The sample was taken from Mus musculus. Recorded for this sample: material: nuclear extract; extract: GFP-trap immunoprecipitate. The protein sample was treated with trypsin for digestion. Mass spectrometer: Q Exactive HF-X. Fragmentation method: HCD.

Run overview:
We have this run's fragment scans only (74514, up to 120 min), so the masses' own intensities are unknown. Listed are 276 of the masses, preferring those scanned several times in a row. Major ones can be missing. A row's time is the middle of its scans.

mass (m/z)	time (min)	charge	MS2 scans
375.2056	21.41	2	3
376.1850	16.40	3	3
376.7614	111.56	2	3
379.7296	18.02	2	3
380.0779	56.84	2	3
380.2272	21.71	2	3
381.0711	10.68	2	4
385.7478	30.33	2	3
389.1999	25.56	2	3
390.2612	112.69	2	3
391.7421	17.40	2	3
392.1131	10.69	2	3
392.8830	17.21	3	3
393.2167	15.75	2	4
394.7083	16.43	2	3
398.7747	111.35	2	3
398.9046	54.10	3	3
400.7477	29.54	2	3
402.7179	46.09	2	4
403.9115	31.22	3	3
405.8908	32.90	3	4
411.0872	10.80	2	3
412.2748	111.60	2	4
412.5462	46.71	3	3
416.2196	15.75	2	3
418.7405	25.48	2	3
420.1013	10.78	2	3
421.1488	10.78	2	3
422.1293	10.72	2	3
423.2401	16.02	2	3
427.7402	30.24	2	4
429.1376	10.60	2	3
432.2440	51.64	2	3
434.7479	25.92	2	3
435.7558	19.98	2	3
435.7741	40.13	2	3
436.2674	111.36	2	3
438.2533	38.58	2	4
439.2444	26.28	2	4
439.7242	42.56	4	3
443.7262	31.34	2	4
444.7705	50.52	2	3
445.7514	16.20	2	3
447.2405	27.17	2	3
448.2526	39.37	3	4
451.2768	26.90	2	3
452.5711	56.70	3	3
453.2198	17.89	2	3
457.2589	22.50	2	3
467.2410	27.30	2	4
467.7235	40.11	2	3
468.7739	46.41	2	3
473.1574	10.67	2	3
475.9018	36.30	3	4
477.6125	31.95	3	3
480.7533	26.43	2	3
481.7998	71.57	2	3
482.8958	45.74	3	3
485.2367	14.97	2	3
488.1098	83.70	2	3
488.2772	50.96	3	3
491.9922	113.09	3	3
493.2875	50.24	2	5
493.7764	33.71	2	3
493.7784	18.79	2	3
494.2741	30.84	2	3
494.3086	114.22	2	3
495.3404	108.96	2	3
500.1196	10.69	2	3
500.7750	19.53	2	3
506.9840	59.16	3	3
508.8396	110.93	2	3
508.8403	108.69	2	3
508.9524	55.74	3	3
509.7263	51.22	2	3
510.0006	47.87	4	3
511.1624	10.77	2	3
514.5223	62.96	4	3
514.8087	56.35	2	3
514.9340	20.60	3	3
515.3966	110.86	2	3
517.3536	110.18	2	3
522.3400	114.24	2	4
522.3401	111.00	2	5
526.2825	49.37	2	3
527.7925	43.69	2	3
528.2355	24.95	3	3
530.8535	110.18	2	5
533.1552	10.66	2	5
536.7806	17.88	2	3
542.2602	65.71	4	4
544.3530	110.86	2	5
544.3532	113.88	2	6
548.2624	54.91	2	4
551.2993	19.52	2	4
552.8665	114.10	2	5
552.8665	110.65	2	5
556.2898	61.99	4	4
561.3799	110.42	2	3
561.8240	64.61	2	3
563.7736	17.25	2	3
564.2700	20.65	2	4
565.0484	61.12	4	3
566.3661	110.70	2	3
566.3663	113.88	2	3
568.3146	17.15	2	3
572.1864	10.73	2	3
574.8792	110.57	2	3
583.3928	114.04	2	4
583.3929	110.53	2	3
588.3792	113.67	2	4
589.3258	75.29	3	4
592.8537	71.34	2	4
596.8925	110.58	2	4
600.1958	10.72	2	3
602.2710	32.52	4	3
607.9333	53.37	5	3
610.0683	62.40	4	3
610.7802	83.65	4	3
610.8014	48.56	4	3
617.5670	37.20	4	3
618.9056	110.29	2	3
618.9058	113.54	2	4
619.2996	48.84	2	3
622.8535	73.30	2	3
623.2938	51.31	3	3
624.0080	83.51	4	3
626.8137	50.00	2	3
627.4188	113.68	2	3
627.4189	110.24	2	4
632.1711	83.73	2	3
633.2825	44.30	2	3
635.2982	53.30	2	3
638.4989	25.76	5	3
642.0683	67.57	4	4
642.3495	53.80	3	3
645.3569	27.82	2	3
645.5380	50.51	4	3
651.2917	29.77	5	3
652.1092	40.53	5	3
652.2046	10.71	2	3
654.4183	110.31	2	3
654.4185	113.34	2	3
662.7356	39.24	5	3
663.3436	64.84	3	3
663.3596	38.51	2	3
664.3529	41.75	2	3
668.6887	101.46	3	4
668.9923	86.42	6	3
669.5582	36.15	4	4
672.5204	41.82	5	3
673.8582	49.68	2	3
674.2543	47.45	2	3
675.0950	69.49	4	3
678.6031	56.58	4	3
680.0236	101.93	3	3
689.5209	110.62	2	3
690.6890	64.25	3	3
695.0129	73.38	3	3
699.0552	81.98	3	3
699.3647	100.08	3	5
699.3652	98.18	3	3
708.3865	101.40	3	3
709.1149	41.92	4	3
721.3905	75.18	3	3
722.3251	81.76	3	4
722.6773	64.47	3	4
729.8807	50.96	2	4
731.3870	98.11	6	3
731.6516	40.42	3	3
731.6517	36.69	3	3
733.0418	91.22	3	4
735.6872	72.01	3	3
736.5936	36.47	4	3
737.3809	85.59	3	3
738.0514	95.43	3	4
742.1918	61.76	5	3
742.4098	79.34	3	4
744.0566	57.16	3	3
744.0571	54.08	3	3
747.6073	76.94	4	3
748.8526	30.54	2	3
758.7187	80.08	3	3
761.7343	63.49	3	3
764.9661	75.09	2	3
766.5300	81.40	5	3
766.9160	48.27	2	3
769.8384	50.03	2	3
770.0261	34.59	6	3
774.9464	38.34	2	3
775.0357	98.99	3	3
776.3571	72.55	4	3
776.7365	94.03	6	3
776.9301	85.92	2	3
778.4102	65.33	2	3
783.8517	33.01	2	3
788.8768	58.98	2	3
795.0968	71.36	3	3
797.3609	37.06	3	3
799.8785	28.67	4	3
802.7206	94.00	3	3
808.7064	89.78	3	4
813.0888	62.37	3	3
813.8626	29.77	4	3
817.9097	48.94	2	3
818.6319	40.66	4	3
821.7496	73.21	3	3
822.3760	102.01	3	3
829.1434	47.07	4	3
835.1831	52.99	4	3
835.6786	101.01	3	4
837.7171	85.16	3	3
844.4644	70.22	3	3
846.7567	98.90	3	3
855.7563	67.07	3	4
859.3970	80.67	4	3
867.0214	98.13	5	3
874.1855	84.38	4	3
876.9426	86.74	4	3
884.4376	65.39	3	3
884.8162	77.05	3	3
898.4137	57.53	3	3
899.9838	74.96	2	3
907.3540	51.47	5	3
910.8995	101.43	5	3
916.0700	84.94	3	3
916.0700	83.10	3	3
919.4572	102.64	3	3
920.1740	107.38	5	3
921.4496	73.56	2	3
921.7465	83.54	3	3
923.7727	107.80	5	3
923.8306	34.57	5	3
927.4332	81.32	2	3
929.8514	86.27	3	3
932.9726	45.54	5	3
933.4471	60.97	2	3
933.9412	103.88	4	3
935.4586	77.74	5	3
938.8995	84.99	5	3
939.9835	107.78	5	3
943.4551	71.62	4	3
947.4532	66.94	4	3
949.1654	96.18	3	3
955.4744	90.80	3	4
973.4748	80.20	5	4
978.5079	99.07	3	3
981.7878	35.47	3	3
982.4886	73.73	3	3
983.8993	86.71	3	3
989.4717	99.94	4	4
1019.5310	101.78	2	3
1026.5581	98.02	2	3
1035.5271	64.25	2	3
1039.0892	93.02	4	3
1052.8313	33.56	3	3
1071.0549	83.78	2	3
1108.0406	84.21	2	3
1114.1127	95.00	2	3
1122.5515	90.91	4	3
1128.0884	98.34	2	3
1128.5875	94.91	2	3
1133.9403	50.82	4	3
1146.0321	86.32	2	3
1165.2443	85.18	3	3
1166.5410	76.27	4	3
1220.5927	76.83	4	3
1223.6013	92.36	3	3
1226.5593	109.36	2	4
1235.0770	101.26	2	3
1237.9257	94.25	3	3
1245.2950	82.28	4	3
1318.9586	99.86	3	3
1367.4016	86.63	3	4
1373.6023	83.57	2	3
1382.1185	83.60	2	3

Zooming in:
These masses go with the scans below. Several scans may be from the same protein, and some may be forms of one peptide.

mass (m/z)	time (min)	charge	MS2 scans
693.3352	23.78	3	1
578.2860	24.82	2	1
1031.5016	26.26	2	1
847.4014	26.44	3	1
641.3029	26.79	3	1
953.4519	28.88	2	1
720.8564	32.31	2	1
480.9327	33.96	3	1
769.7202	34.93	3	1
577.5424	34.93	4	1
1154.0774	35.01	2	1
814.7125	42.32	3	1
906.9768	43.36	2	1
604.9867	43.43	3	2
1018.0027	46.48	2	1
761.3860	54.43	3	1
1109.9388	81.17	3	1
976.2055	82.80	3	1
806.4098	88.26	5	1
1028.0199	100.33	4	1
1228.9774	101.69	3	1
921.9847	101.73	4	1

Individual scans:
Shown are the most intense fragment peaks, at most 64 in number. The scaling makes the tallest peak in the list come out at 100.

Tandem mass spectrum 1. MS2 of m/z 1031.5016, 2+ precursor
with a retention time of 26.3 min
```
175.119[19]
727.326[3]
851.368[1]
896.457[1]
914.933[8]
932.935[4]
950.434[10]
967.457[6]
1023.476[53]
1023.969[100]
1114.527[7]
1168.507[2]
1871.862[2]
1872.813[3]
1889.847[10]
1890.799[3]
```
Fragment matches: no ion series assigned
ID: none found

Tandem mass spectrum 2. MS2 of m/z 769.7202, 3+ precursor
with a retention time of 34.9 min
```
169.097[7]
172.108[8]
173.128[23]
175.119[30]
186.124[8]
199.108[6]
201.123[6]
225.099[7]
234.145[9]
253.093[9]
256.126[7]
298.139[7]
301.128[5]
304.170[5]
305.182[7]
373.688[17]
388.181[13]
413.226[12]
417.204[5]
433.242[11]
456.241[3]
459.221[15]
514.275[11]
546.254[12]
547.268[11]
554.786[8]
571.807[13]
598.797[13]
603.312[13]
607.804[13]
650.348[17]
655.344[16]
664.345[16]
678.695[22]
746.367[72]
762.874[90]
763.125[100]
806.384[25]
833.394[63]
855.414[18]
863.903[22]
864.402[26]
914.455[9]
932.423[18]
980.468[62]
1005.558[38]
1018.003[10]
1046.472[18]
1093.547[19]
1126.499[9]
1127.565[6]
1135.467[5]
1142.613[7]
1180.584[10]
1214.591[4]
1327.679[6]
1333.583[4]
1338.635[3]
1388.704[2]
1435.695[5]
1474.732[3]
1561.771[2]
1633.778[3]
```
Fragment matches:
ion	m/z
y2	234.15
y3	305.18
y5	433.24
y8	746.37
y8^2+	373.69
y9	833.39
y9^2+	417.20
y10	980.47
y11	1093.55
y12	1180.58
y14	1338.64
y15	1435.70
y17	1633.78
y21^2+	1018.00
b4	388.18
b5	459.22
b6	546.25
b12	1127.57
b13	1214.59
b13^2+	607.80
b14	1327.68
b14^2+	664.35
b15	1474.73
b16	1561.77
b3-17	256.13
b9-17	855.41
b13-18^2+	598.80
b14-18^2+	655.34
int. SL-28	173.13
int. GK	186.12
int. PT	199.11
int. SL	201.12
int. PGTSLF	603.31
ID: SGKDASKPTPGTSLFSPSEGAASK
Estimated probability: 0.99
Source protein: Zinc finger protein 609 (Znf609, Q8BZ47)

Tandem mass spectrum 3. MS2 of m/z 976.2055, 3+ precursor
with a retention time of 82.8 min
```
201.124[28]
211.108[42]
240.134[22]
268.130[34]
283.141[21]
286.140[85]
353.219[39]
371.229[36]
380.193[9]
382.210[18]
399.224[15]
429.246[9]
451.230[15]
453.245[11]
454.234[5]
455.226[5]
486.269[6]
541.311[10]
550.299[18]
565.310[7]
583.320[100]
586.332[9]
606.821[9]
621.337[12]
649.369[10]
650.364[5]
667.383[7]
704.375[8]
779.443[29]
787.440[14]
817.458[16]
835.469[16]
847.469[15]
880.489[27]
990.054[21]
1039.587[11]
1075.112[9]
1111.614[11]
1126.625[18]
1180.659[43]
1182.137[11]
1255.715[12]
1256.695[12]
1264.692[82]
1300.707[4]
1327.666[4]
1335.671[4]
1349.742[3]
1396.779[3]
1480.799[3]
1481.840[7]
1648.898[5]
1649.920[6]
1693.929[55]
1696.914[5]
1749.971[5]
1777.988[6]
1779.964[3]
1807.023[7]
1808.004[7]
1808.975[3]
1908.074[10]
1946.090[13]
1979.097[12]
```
Fragment matches:
ion	m/z
y4	429.25
y5	486.27
y6	583.32
y8	779.44
y9	880.49
y11	1126.63
y14	1481.84
y16	1693.93
y16^2+	847.47
y17	1807.02
y18	1908.07
y19	1979.10
y19^2+	990.05
y20^2+	1039.59
y21^2+	1075.11
y23^2+	1180.66
y25^2+	1264.69
y27^2+	1349.74
b3	286.14
b4	399.22
b2-18	211.11
b3-18	268.13
a2	201.12
a4	371.23
int. APN	283.14
int. PAPN	380.19
int. PNAV	382.21
int. PAPNA	451.23
int. PNAVA	453.25
int. PAPNAV	550.30
ID: EVGIPAPNAVATLPDNIKFVTPVPGPQGK
Estimated probability: 0.99
Source protein: Zinc finger protein 609 (Znf609, Q8BZ47)

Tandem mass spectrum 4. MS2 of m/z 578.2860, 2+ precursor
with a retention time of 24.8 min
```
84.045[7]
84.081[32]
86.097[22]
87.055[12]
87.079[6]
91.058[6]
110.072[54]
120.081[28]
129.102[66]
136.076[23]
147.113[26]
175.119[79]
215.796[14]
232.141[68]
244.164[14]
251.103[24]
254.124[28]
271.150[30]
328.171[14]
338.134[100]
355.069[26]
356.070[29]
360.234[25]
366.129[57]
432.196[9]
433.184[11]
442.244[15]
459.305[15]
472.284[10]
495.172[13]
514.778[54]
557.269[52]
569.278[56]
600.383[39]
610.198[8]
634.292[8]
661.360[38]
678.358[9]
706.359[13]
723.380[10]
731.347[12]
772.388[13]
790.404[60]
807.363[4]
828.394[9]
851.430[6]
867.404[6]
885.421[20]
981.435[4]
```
Fragment matches:
ion	m/z
y1	175.12
y2	232.14
y5	634.29
y6	731.35
y7	828.39
y8	885.42
b2	271.15
b3	328.17
b7	706.36
b9	981.44
y3-18	432.20
y3-17	433.18
y8-18	867.40
b2-17	254.12
a1	87.06
precursor-18^2+	569.28
ID: NRGPPPSW[Dioxidation]GR
Estimated probability: 0.90
Source protein: Serine/arginine-rich splicing factor 3 (Srsf3, P84104)

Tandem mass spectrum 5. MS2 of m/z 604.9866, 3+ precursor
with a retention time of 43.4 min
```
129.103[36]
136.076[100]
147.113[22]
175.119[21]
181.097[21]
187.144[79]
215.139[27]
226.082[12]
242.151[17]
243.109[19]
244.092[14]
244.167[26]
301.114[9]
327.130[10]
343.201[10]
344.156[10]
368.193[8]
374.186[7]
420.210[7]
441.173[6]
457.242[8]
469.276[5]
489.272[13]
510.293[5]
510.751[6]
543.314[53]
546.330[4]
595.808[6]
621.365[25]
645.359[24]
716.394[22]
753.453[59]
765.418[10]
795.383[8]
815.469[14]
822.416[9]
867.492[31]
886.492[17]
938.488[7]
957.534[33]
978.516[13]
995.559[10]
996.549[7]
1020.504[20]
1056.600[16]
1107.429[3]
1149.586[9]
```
Fragment matches:
ion	m/z
y1	147.11
y4	420.21
y6	645.36
y7	716.39
y8	815.47
y9	886.49
y10	957.53
y11	1056.60
b3	244.09
b4	301.11
y1-18	129.10
b3-18	226.08
b6-18	441.17
int. VAA	242.15
ID: AGDGASAGGLVAAVAPKGSEK
Estimated probability: 0.99
Source protein: Zinc finger protein 609 (Znf609, Q8BZ47)
Probable second peptide in the scan: TLQNPLPTTPK, 2+, precursor 605.34. Ions: b2 215.14, y2 244.17, b3 343.20, b4 457.24, y5 543.31, y7 753.45, y8 867.49

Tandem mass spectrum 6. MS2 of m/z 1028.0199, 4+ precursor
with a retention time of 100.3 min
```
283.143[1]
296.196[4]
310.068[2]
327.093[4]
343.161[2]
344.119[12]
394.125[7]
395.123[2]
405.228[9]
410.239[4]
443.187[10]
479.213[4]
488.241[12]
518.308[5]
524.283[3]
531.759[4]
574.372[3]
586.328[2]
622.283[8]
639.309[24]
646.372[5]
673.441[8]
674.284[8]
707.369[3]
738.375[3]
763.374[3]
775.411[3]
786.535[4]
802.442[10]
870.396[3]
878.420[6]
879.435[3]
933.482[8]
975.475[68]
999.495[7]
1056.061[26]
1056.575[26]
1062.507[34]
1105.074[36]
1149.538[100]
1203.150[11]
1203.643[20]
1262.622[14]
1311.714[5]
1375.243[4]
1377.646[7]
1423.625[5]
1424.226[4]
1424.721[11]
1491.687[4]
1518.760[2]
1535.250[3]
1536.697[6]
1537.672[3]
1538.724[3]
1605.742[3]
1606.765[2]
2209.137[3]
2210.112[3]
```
Fragment matches:
ion	m/z
y3	405.23
y4	518.31
y5	646.37
y6	775.41
y7	878.42
y8	975.48
y8^2+	488.24
y9	1062.51
y9^2+	531.76
y10	1149.54
y11	1262.62
y12	1377.65
y13	1491.69
y14	1605.74
b13	1423.63
b14	1536.70
b20	2209.14
b20^2+	1105.07
b26^2+	1424.23
b6-98	674.28
b8-98	870.40
b26-98^2+	1375.24
int. VPV	296.20
int. NDI	343.16
int. NND	344.12
int. PVVN	410.24
int. VNND	443.19
int. PVVNN	524.28
int. PLHLL	574.37
int. PVVNND	639.31
int. PLHLLV	673.44
b26^2+ isotope	1424.72
ID: SEKMES[Phospho]PVSTPAVLPLHLLVPVVNNDISSPCEQIMVR
Estimated probability: 0.65
Other contenders: S[Phospho]EKMESPVSTPAVLPLHLLVPVVNNDISSPCEQIMVR, probability 0.20; SEKMESPVST[Phospho]PAVLPLHLLVPVVNNDISSPCEQIMVR, probability 0.05; SEKMESPVS[Phospho]TPAVLPLHLLVPVVNNDISSPCEQIMVR, probability 0.05
Source protein: Zinc finger protein 609 (Znf609, Q8BZ47)

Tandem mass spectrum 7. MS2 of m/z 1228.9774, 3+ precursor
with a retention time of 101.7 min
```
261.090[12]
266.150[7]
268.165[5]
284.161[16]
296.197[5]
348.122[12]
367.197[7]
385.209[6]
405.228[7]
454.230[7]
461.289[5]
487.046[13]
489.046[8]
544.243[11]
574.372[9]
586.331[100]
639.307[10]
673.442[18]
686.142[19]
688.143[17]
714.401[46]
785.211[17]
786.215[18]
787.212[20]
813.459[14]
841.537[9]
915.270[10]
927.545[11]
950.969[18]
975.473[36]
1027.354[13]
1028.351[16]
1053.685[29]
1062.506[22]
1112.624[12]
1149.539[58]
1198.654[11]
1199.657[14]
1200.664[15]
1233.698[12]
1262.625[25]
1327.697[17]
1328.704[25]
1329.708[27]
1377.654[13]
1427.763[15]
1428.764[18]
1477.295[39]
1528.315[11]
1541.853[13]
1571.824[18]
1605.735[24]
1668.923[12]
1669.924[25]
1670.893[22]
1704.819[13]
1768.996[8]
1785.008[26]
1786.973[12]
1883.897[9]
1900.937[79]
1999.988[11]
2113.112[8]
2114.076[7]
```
Fragment matches:
ion	m/z
y3	405.23
y8	975.47
y9	1062.51
y10	1149.54
y11	1262.63
y12	1377.65
y14	1605.74
y15	1704.82
y17	1900.94
y17^2+	950.97
y18	1999.99
y26^2+	1428.76
y27^2+	1477.30
b2	261.09
b3	348.12
b5	544.24
b17	1785.01
y17-17	1883.90
int. SPV-18	266.15
int. PAV	268.17
int. SPV	284.16
int. VPV	296.20
int. PVST	385.21
int. LPLH	461.29
int. PLHLL	574.37
int. PVVNND	639.31
int. PLHLLV	673.44
ID: MESPVSTPAVLPLHLLVPVVNNDISSPCEQIMVR
Estimated probability: 0.90
Source protein: Zinc finger protein 609 (Znf609, Q8BZ47)

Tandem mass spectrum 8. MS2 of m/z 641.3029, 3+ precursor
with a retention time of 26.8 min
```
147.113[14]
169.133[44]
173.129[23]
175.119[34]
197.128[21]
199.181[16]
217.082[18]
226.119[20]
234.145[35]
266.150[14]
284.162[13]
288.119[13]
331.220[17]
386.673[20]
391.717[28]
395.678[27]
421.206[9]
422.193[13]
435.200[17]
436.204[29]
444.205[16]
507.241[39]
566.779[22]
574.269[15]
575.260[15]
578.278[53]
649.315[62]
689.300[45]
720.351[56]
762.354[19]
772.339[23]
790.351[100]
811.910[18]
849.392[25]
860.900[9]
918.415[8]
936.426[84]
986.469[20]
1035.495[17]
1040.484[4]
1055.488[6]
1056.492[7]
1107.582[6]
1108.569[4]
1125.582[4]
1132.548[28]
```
Fragment matches:
ion	m/z
y1	147.11
y2	234.15
y4	436.20
y5	507.24
y6	578.28
y7	649.32
y8	720.35
y9	849.39
y10	936.43
y11	1035.50
y12	1132.55
y12^2+	566.78
b5	575.26
b6	689.30
b7	790.35
b7^2+	395.68
b8^2+	444.21
b9	986.47
y10-18	918.42
b7-18	772.34
b7-18^2+	386.67
b8-18^2+	435.20
b10-18	1055.49
a7	762.35
int. PV-28	169.13
int. PV	197.13
int. SE	217.08
int. PVS-18	266.15
int. PVS	284.16
int. SEA	288.12
b10-18 isotope	1056.49
ID: M[Oxidation]RPSSNTPVSEAAAASDSK
Estimated probability: 0.99
Source protein: Zinc finger protein 609 (Znf609, Q8BZ47)

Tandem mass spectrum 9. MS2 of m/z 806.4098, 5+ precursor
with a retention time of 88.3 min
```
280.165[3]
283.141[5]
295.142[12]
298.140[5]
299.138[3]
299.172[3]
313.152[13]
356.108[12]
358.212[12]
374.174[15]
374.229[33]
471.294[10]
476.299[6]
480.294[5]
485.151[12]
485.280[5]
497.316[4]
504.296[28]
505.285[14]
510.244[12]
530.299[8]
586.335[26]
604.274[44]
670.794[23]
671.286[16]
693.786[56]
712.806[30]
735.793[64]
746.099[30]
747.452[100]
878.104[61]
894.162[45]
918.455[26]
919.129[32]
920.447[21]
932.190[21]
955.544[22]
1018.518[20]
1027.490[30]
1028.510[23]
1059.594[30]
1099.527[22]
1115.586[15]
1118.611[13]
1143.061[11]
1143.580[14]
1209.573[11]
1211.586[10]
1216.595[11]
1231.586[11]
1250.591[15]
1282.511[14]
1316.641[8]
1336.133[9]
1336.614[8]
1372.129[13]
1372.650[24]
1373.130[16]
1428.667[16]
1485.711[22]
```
Fragment matches:
ion	m/z
y4	480.29
y7	747.45
y7^2+	374.23
y10	1059.59
y10^2+	530.30
b23^2+	1372.13
b24^2+	1428.67
b32^3+	1216.60
ID: CM[Oxidation]SQALHTFQND[Dehydrated]IHVYPIWLCPFILPSQPGLVHPK
Estimated probability: 0.15
Other contenders: CM[Oxidation]S[Dehydrated]QALHTFQNDIHVYPIWLCPFILPSQPGLVHPK, probability 0.10; CM[Oxidation]SQALHT[Dehydrated]FQNDIHVYPIWLCPFILPSQPGLVHPK, probability 0.10
Source protein: Delta(24)-sterol reductase (Dhcr24, Q8VCH6), if the peptide is right

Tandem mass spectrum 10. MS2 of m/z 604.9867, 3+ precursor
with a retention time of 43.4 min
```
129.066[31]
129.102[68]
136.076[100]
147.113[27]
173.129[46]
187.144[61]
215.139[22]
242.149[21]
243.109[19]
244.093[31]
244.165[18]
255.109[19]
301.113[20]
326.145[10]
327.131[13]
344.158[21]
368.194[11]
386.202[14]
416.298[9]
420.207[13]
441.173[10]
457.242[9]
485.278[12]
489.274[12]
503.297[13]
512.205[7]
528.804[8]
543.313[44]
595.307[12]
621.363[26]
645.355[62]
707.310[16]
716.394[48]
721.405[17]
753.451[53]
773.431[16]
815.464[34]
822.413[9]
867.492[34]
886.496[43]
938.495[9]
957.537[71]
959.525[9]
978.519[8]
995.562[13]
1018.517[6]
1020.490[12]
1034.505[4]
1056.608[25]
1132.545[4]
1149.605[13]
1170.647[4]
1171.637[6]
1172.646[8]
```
The same precursor as scan 5 and at about the same time. Shared peaks include that scan's y1, y4, y6, y7, y8, y9, y10 and y11.
Fragment matches:
ion	m/z
y1	147.11
y4	420.21
y6	645.36
y7	716.39
y8	815.46
y9	886.50
y10	957.54
y11	1056.61
y11^2+	528.80
y16^2+	721.41
b2	129.07
b3	244.09
b4	301.11
y1-18	129.10
b6-18	441.17
b7-18	512.21
int. VAA	242.15
ID: AGDGASAGGLVAAVAPKGSEK
Estimated probability: 0.99
Source protein: Zinc finger protein 609 (Znf609, Q8BZ47)
Probable second peptide in the scan: TLQNPLPTTPK, 2+, precursor 605.34. Ions: b2 215.14, y2 244.17, b4 457.24, y5 543.31, y7 753.45, y8 867.49

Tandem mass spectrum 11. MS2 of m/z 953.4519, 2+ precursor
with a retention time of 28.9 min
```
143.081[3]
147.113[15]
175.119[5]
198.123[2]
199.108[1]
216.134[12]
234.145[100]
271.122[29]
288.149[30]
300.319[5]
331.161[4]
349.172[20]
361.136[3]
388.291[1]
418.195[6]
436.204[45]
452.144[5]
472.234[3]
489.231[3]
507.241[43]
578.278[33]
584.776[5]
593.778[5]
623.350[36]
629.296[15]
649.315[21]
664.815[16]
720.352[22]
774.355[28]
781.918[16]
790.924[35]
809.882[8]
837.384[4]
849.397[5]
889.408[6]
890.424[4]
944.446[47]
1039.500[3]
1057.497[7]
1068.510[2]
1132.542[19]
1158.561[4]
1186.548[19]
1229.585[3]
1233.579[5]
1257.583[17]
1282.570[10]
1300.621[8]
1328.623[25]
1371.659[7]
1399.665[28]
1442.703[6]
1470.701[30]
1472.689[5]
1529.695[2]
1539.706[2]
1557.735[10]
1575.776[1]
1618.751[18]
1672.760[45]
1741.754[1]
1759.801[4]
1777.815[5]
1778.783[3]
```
Relative to scan 8, the neutral mass is about 16.00 Da lighter. The peaks in common include scan 8's y2, y4, y5, y6, y7, y8, y9 and y12. Shifted by that mass: that scan's b7 to 774.36.
Fragment matches:
ion	m/z
y1	147.11
y2	234.15
y3	349.17
y4	436.20
y5	507.24
y6	578.28
y7	649.32
y8	720.35
y9	849.40
y12	1132.54
y17	1618.75
y17^2+	809.88
b2	288.15
b4	472.23
b7	774.36
b11	1186.55
b11^2+	593.78
b12	1257.58
b12^2+	629.30
b13	1328.62
b13^2+	664.82
b14	1399.67
b15	1470.70
b16	1557.74
b17	1672.76
b18	1759.80
y2-18	216.13
y3-18	331.16
y4-18	418.20
y5-18	489.23
b2-17	271.12
b10-18	1039.50
b11-18^2+	584.78
a11	1158.56
a14	1371.66
a15	1442.70
precursor-18^2+	944.45
int. AA	143.08
int. TP	199.11
int. ASDS	361.14
ID: MRPSSNTPVSEAAAASDSK
Estimated probability: 0.99
Source protein: Zinc finger protein 609 (Znf609, Q8BZ47)

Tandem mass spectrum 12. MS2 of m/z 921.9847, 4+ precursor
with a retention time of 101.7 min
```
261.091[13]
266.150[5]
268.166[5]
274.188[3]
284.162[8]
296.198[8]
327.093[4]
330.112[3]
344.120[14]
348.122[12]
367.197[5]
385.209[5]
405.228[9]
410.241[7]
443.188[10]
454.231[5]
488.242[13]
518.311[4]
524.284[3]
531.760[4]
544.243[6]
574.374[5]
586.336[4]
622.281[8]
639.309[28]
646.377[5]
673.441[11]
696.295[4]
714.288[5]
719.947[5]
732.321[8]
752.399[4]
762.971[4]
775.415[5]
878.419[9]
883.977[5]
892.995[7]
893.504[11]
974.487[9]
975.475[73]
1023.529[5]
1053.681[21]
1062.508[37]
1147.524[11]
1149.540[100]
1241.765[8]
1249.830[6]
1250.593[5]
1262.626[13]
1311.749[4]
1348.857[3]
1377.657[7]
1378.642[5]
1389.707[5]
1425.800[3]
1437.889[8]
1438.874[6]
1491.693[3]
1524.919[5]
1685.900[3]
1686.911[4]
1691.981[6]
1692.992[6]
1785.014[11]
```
The same neutral mass as scan 7, in a different charge state and at about the same time. The peaks in common include scan 7's b5, b17, y3, y8, y9, y10, y11 and y12.
Fragment matches:
ion	m/z
y2	274.19
y3	405.23
y4	518.31
y5	646.38
y6	775.42
y7	878.42
y8	975.48
y8^2+	488.24
y9	1062.51
y9^2+	531.76
y10	1149.54
y11	1262.63
y12	1377.66
y13	1491.69
b2	261.09
b3	348.12
b5	544.24
b7	732.32
b17	1785.01
b17^2+	893.00
b3-18	330.11
int. SPV-18	266.15
int. PAV	268.17
int. SPV	284.16
int. VPV	296.20
int. NND	344.12
int. PVST	385.21
int. PVVN	410.24
int. VNND	443.19
int. PVVNN	524.28
int. PLHLL	574.37
int. PVVNND	639.31
int. PLHLLV	673.44
b17^2+ isotope	893.50
ID: MESPVSTPAVLPLHLLVPVVNNDISSPCEQIMVR
Estimated probability: 0.99
Source protein: Zinc finger protein 609 (Znf609, Q8BZ47)

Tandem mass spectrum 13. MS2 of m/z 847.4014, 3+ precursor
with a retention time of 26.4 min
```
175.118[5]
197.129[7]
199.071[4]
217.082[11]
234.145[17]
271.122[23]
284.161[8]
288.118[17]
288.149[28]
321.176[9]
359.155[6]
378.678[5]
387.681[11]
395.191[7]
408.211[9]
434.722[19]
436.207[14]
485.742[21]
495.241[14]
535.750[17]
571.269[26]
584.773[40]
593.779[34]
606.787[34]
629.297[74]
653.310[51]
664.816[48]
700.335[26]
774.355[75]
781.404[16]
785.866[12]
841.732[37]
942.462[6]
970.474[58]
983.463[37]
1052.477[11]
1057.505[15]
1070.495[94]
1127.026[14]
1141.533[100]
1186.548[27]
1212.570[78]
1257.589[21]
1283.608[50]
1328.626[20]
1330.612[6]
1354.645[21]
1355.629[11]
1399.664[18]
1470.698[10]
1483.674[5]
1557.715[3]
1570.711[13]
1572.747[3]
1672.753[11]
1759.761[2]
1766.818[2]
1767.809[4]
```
Compared with scan 11, this peptide measures about 634.29 Da heavier. Shared peaks include that scan's b12, b12^2+, b13, b13^2+, b14, b15, b17 and y2. Moved by the same mass: scan 11's y1 to 781.40 (y8 here), y3 to 983.46 (y10 here), y4 to 1070.50 (y11 here), y5 to 1141.53 (y12 here), y6 to 1212.57 (y13 here).
Fragment matches:
ion	m/z
y2	234.15
y3	321.18
y4	408.21
y5	495.24
y7	653.31
y8	781.40
y9^2+	434.72
y10	983.46
y11	1070.50
y11^2+	535.75
y12	1141.53
y12^2+	571.27
y13	1212.57
y13^2+	606.79
y14	1283.61
y15	1354.65
y16	1483.67
y17	1570.71
y17^2+	785.87
y24^2+	1127.03
b2	288.15
b7	774.36
b7^2+	387.68
b8^2+	436.21
b9	970.47
b9^2+	485.74
b10	1057.51
b11	1186.55
b11^2+	593.78
b12	1257.59
b12^2+	629.30
b13	1328.63
b13^2+	664.82
b14	1399.66
b14^2+	700.34
b15	1470.70
b17	1672.75
y11-18	1052.48
b2-17	271.12
b7-18^2+	378.68
b11-18^2+	584.77
precursor-17^3+	841.73
int. PV	197.13
int. SE-18	199.07
int. SE	217.08
int. PVS	284.16
int. SEA	288.12
int. SEAA	359.16
ID: MRPSSNTPVSEAAAASDSKGTSSSSK
Estimated probability: 0.99
Source protein: Zinc finger protein 609 (Znf609, Q8BZ47)

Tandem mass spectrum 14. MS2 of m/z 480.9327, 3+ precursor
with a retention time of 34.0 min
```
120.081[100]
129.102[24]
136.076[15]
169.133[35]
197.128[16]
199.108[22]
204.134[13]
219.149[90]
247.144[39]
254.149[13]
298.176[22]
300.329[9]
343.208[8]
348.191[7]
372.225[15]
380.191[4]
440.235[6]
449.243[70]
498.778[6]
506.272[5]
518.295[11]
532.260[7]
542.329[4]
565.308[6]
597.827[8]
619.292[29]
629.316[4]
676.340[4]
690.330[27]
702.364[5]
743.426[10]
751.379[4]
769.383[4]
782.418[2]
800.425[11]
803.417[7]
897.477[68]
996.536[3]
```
Fragment matches:
ion	m/z
y2	204.13
y5	518.30
y8	800.43
y9	897.48
y9^2+	449.24
y10^2+	498.78
y12^2+	597.83
b2	247.14
b3	348.19
y1-18	129.10
y8-18	782.42
y9-18^2+	440.24
a2	219.15
int. PV-28	169.13
int. PV	197.13
int. TP	199.11
int. VPG	254.15
int. VTP	298.18
int. PGPQ	380.19
int. PGPQGK	565.31
F immonium	120.08
ID: FVTPVPGPQGKEGK
Estimated probability: 0.99
Source protein: Zinc finger protein 609 (Znf609, Q8BZ47)

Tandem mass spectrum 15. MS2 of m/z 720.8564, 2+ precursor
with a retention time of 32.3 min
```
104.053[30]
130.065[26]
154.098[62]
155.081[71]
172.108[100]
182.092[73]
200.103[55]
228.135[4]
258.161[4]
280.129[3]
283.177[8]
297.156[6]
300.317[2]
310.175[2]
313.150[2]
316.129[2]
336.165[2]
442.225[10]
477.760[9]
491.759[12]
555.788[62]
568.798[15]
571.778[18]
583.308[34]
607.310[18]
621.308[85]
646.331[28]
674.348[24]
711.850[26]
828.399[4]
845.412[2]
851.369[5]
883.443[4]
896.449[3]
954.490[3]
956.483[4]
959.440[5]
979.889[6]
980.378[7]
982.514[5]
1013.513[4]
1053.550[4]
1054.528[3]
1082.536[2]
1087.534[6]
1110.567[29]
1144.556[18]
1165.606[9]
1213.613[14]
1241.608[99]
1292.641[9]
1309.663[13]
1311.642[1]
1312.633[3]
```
Fragment matches: no ion series assigned
ID: unassigned

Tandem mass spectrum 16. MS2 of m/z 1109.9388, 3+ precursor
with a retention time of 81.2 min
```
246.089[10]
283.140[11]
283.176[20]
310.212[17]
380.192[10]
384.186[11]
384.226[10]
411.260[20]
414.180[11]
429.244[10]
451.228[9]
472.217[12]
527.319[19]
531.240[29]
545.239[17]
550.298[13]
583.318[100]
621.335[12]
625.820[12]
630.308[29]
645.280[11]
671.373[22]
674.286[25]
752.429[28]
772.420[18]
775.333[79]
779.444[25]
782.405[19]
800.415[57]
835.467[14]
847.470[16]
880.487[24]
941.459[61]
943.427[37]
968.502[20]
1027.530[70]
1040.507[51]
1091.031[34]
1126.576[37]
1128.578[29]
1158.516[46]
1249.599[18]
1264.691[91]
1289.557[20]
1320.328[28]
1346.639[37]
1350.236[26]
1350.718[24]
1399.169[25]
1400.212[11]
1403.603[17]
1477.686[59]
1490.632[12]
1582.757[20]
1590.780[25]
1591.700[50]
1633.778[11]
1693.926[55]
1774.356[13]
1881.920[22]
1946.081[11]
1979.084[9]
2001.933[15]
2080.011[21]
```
Relative to scan 3, the neutral mass is about 401.20 Da heavier. The peaks in common include scan 3's y4, y6, y8, y9, y16, y16^2+, y19 and y25^2+. Moved by the same mass: scan 3's b4 to 800.42 (b8 here).
Fragment matches:
ion	m/z
y4	429.24
y6	583.32
y8	779.44
y9	880.49
y16	1693.93
y16^2+	847.47
y19	1979.08
y25^2+	1264.69
b5	531.24
b6	630.31
b8	800.42
b10	968.50
b13^2+	625.82
b4-18	384.19
b8-18	782.41
a8	772.42
int. APN	283.14
int. PAPN	380.19
int. PAPNA	451.23
int. PAPNAV	550.30
ID: [Acetyl]-SGSKEVGIPAPNAVATLPDNIKFVTPVPGPQGK
Estimated probability: 0.90
Source protein: Zinc finger protein 609 (Znf609, Q8BZ47)

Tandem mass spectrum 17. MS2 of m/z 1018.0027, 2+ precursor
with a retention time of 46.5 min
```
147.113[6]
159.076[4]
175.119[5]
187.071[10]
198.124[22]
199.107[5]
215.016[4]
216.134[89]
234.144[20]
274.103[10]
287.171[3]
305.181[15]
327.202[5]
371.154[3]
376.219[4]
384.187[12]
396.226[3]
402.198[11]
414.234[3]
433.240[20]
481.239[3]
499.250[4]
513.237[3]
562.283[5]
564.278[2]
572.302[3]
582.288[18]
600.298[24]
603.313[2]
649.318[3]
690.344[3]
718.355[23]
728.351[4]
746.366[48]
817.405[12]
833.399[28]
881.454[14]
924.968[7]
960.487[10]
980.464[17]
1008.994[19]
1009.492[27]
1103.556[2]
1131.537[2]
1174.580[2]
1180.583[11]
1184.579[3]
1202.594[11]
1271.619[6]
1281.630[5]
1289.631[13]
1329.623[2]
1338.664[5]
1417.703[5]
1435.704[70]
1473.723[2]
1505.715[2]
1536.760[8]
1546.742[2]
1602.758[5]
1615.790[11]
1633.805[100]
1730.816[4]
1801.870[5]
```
Relative to scan 2, the neutral mass is about 272.15 Da lighter. The peaks in common include scan 2's y5, y8, y9, y10, y12, y14, y15 and y17. Moved by the same mass: that scan's b5 to 187.07 (b2 here), b6 to 274.10 (b3 here), b15 to 1202.59 (b12 here), b16 to 1289.63 (b13 here).
Fragment matches:
ion	m/z
y1	147.11
y2	234.14
y3	305.18
y4	376.22
y5	433.24
y6	562.28
y7	649.32
y8	746.37
y9	833.40
y10	980.46
y12	1180.58
y13	1281.63
y14	1338.66
y15	1435.70
y15^2+	718.36
y16	1536.76
y17	1633.81
y17^2+	817.41
y18^2+	881.45
y19^2+	924.97
y20^2+	960.49
b2	187.07
b3	274.10
b4	402.20
b5	499.25
b6	600.30
b12	1202.59
b13	1289.63
b15	1473.72
b16	1602.76
b18	1730.82
b19	1801.87
y2-18	216.13
y3-18	287.17
y8-18	728.35
y15-18	1417.70
y17-18	1615.79
b4-18	384.19
b5-18	481.24
b6-18	582.29
b13-18	1271.62
a2	159.08
a6	572.30
precursor-18^2+	1008.99
precursor-17^2+	1009.49
int. PT	199.11
int. KPT	327.20
int. PSEG	371.15
int. SKPT	414.23
int. PGTSLF	603.31
ID: DASKPTPGTSLFSPSEGAASK
Estimated probability: 0.99
Source protein: Zinc finger protein 609 (Znf609, Q8BZ47)

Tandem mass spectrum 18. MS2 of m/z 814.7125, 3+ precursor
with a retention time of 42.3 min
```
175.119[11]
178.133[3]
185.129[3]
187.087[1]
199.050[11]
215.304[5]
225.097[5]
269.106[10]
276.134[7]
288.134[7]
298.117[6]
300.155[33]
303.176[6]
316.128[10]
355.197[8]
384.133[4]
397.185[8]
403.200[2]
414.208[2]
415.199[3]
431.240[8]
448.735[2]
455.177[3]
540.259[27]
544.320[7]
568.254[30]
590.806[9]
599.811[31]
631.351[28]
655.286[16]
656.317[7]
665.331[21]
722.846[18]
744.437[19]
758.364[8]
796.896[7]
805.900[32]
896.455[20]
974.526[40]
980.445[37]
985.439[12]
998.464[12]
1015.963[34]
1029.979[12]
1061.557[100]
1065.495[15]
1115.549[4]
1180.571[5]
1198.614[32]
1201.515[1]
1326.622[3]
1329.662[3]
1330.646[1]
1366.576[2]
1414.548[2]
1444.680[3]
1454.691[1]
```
Fragment matches: no ion series assigned
ID: no reliable match

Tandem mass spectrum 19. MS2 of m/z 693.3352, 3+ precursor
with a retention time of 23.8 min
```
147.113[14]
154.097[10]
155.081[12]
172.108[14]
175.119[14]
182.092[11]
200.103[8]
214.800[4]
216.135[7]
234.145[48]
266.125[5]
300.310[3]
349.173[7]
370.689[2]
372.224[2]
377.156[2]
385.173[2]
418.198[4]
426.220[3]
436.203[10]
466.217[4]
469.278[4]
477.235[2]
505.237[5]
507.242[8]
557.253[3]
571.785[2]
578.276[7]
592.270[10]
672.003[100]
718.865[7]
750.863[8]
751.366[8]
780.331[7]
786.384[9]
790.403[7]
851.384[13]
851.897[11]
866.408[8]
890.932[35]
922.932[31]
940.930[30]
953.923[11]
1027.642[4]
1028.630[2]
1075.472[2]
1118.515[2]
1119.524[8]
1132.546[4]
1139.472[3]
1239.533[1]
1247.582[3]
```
Against scan 8, the neutral mass is about 156.10 Da heavier. Shared peaks include that scan's y1, y2, y4, y5, y6 and y12.
Fragment matches:
ion	m/z
y1	147.11
y2	234.15
y3	349.17
y4	436.20
y5	507.24
y6	578.28
y12	1132.55
b10^2+	571.79
b14^2+	750.86
b15^2+	786.38
b18^2+	922.93
y2-18	216.14
y4-18	418.20
precursor-64^3+	672.00
b14^2+ isotope	751.37
ID: RM[Oxidation]RPSSNTPVSEAAAASDSK
Estimated probability: 0.90
Source protein: Zinc finger protein 609 (Znf609, Q8BZ47)

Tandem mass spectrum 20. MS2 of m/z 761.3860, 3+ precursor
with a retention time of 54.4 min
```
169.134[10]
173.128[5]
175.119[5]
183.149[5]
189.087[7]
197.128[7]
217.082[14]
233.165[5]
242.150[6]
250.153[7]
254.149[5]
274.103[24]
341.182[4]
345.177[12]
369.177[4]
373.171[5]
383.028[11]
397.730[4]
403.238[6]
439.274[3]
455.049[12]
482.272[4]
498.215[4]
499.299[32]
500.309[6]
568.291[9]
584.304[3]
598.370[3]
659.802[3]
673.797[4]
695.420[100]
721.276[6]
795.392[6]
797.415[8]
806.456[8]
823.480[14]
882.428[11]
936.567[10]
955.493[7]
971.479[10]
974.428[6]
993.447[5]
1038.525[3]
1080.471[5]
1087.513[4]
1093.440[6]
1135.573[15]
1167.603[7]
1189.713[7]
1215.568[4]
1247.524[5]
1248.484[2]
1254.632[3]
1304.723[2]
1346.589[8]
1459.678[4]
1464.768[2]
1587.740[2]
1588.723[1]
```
Fragment matches:
ion	m/z
y1	175.12
y5	499.30
y5^2+	250.15
y6	598.37
y7	695.42
y8	823.48
y9	936.57
y12	1189.71
y13	1304.72
y19^2+	955.49
b2	217.08
b3	274.10
b4	373.17
b8	721.28
b11	1093.44
b13	1247.52
b14	1346.59
b14^2+	673.80
b15	1459.68
b16	1587.74
y5-17	482.27
y8-17	806.46
a2	189.09
a4	345.18
int. PV-28	169.13
int. PV	197.13
int. LQ	242.15
int. PGV	254.15
int. KDP	341.18
int. DPGV	369.18
ID: SEGVGTCSEKDPGVLQPVPLGGR
Estimated probability: 0.99
Source protein: Zinc finger protein 609 (Znf609, Q8BZ47)

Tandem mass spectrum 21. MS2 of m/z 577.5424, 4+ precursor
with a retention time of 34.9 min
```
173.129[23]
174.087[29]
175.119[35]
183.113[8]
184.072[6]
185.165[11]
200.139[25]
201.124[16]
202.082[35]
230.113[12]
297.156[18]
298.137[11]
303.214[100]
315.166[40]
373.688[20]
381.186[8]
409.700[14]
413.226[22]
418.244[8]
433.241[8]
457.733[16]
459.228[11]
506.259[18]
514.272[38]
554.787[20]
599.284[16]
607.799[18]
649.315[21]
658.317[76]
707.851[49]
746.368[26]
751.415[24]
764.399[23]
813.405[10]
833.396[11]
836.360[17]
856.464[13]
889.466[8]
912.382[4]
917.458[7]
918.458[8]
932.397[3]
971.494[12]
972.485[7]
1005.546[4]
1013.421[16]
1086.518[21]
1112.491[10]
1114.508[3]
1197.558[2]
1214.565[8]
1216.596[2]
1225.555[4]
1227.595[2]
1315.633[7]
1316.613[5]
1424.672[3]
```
Same neutral mass as scan 2, in a different charge state and at about the same time. Recurring here: that scan's b13^2+, y5, y8, y8^2+ and y9.
Fragment matches:
ion	m/z
y5	433.24
y7	649.32
y8	746.37
y8^2+	373.69
y9	833.40
b5^2+	230.11
b13^2+	607.80
b13-17^2+	599.28
ID: SGKDASKPTPGTSLFSPSEGAASK
Estimated probability: 0.90
Source protein: Zinc finger protein 609 (Znf609, Q8BZ47)
Probable second peptide in the scan: NSLVTQDDYFKDKR, 3+, precursor 576.96. Ions: y1 175.12, b2 202.08, y2 303.21, b3 315.17, y3 418.24, y6 856.46, y7 971.49, y8 1086.52, y10 1315.63

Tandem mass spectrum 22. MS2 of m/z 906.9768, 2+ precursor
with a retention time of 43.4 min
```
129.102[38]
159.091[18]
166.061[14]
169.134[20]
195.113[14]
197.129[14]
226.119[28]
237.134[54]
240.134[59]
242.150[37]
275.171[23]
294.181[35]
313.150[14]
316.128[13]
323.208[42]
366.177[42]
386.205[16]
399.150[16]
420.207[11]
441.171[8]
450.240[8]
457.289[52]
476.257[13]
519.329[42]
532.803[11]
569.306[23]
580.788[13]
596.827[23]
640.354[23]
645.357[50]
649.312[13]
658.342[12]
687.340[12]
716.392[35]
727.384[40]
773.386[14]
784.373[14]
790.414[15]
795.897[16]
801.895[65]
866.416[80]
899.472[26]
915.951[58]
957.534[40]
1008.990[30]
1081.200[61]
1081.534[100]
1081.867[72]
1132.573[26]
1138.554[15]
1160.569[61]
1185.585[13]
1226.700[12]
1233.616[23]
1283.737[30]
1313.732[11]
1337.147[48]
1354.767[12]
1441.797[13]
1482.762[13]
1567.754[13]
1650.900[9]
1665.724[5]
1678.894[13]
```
The same neutral mass as scan 10, in a different charge state and at about the same time. Shared peaks include scan 10's y4, y6, y7 and y10.
Fragment matches:
ion	m/z
y4	420.21
y6	645.36
y7	716.39
y10	957.53
y13	1226.70
y14	1283.74
y15	1354.77
y16	1441.80
y1-18	129.10
b6-18	441.17
ID: AGDGASAGGLVAAVAPKGSEK
Estimated probability: 0.90
Source protein: Zinc finger protein 609 (Znf609, Q8BZ47)

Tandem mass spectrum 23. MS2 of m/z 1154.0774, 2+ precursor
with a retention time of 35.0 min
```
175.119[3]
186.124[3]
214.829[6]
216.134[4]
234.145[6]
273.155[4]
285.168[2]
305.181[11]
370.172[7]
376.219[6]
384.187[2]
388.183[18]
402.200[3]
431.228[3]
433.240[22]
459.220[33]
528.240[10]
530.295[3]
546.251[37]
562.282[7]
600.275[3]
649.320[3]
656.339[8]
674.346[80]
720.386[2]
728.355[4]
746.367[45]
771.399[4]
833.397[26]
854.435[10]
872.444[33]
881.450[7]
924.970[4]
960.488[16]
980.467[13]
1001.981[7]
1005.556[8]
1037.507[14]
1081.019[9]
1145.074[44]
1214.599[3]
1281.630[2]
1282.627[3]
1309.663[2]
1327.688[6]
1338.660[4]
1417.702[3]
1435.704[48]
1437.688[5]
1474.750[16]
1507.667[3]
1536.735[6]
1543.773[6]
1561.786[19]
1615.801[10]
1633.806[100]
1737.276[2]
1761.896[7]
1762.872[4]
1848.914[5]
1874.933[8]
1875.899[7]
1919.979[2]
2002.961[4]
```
Same neutral mass as scan 21, at another charge and at about the same time. Recurring here: that scan's y5, y7, y8 and y9.
Fragment matches:
ion	m/z
y2	234.15
y3	305.18
y4	376.22
y5	433.24
y6	562.28
y7	649.32
y8	746.37
y9	833.40
y10	980.47
y13	1281.63
y14	1338.66
y15	1435.70
y17	1633.81
y18	1761.90
y18^2+	881.45
y19^2+	924.97
y20	1919.98
y20^2+	960.49
b3	273.16
b4	388.18
b5	459.22
b6	546.25
b7	674.35
b8	771.40
b9	872.44
b13	1214.60
b14	1327.69
b15	1474.75
b16	1561.79
b21	2002.96
b21^2+	1001.98
b22^2+	1037.51
b23^2+	1081.02
y2-18	216.13
y8-18	728.36
y15-18	1417.70
y17-18	1615.80
b4-18	370.17
b6-18	528.24
b7-18	656.34
b9-18	854.44
b14-18	1309.66
b16-18	1543.77
precursor-18^2+	1145.07
int. GK	186.12
int. KDAS	402.20
y13 isotope	1282.63
ID: SGKDASKPTPGTSLFSPSEGAASK
Estimated probability: 0.99
Source protein: Zinc finger protein 609 (Znf609, Q8BZ47)

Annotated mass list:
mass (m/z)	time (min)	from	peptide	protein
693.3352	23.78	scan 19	RM[Oxidation]RPSSNTPVSEAAAASDSK	Znf609
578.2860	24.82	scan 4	NRGPPPSW[Dioxidation]GR	Srsf3
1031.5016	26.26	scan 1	unknown	-
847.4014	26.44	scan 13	MRPSSNTPVSEAAAASDSKGTSSSSK	Znf609
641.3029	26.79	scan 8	M[Oxidation]RPSSNTPVSEAAAASDSK	Znf609
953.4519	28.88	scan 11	MRPSSNTPVSEAAAASDSK	Znf609
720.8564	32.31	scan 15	unknown	-
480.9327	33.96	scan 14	FVTPVPGPQGKEGK	Znf609
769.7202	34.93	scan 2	SGKDASKPTPGTSLFSPSEGAASK	Znf609
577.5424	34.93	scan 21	SGKDASKPTPGTSLFSPSEGAASK	Znf609
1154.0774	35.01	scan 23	SGKDASKPTPGTSLFSPSEGAASK	Znf609
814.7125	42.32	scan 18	unknown	-
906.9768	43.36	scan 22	AGDGASAGGLVAAVAPKGSEK	Znf609
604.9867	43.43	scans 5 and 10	AGDGASAGGLVAAVAPKGSEK	Znf609
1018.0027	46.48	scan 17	DASKPTPGTSLFSPSEGAASK	Znf609
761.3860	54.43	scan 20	SEGVGTCSEKDPGVLQPVPLGGR	Znf609
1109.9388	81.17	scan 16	[Acetyl]-SGSKEVGIPAPNAVATLPDNIKFVTPVPGPQGK	Znf609
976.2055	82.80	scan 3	EVGIPAPNAVATLPDNIKFVTPVPGPQGK	Znf609
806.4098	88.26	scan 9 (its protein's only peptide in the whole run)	CM[Oxidation]SQALHTFQND[Dehydrated]IHVYPIWLCPFILPSQPGLVHPK (only a guess)	Dhcr24, if the peptide is right (rests on one peptide)
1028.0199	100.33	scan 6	SEKMES[Phospho]PVSTPAVLPLHLLVPVVNNDISSPCEQIMVR (site uncertain)	Znf609
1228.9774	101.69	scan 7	MESPVSTPAVLPLHLLVPVVNNDISSPCEQIMVR	Znf609
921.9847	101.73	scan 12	MESPVSTPAVLPLHLLVPVVNNDISSPCEQIMVR	Znf609

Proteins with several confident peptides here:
- Scans 2, 3, 5, 6, 7, 8, 10, 11, 12, 13, 14, 16, 17, 19, 20, 21, 22 and 23: 12 peptides of Zinc finger protein 609 (Znf609, Q8BZ47). These scans cover residues 52-87, 95-118, 125-145, 172-194, 247-283 and 374-400 of its 1413 residues.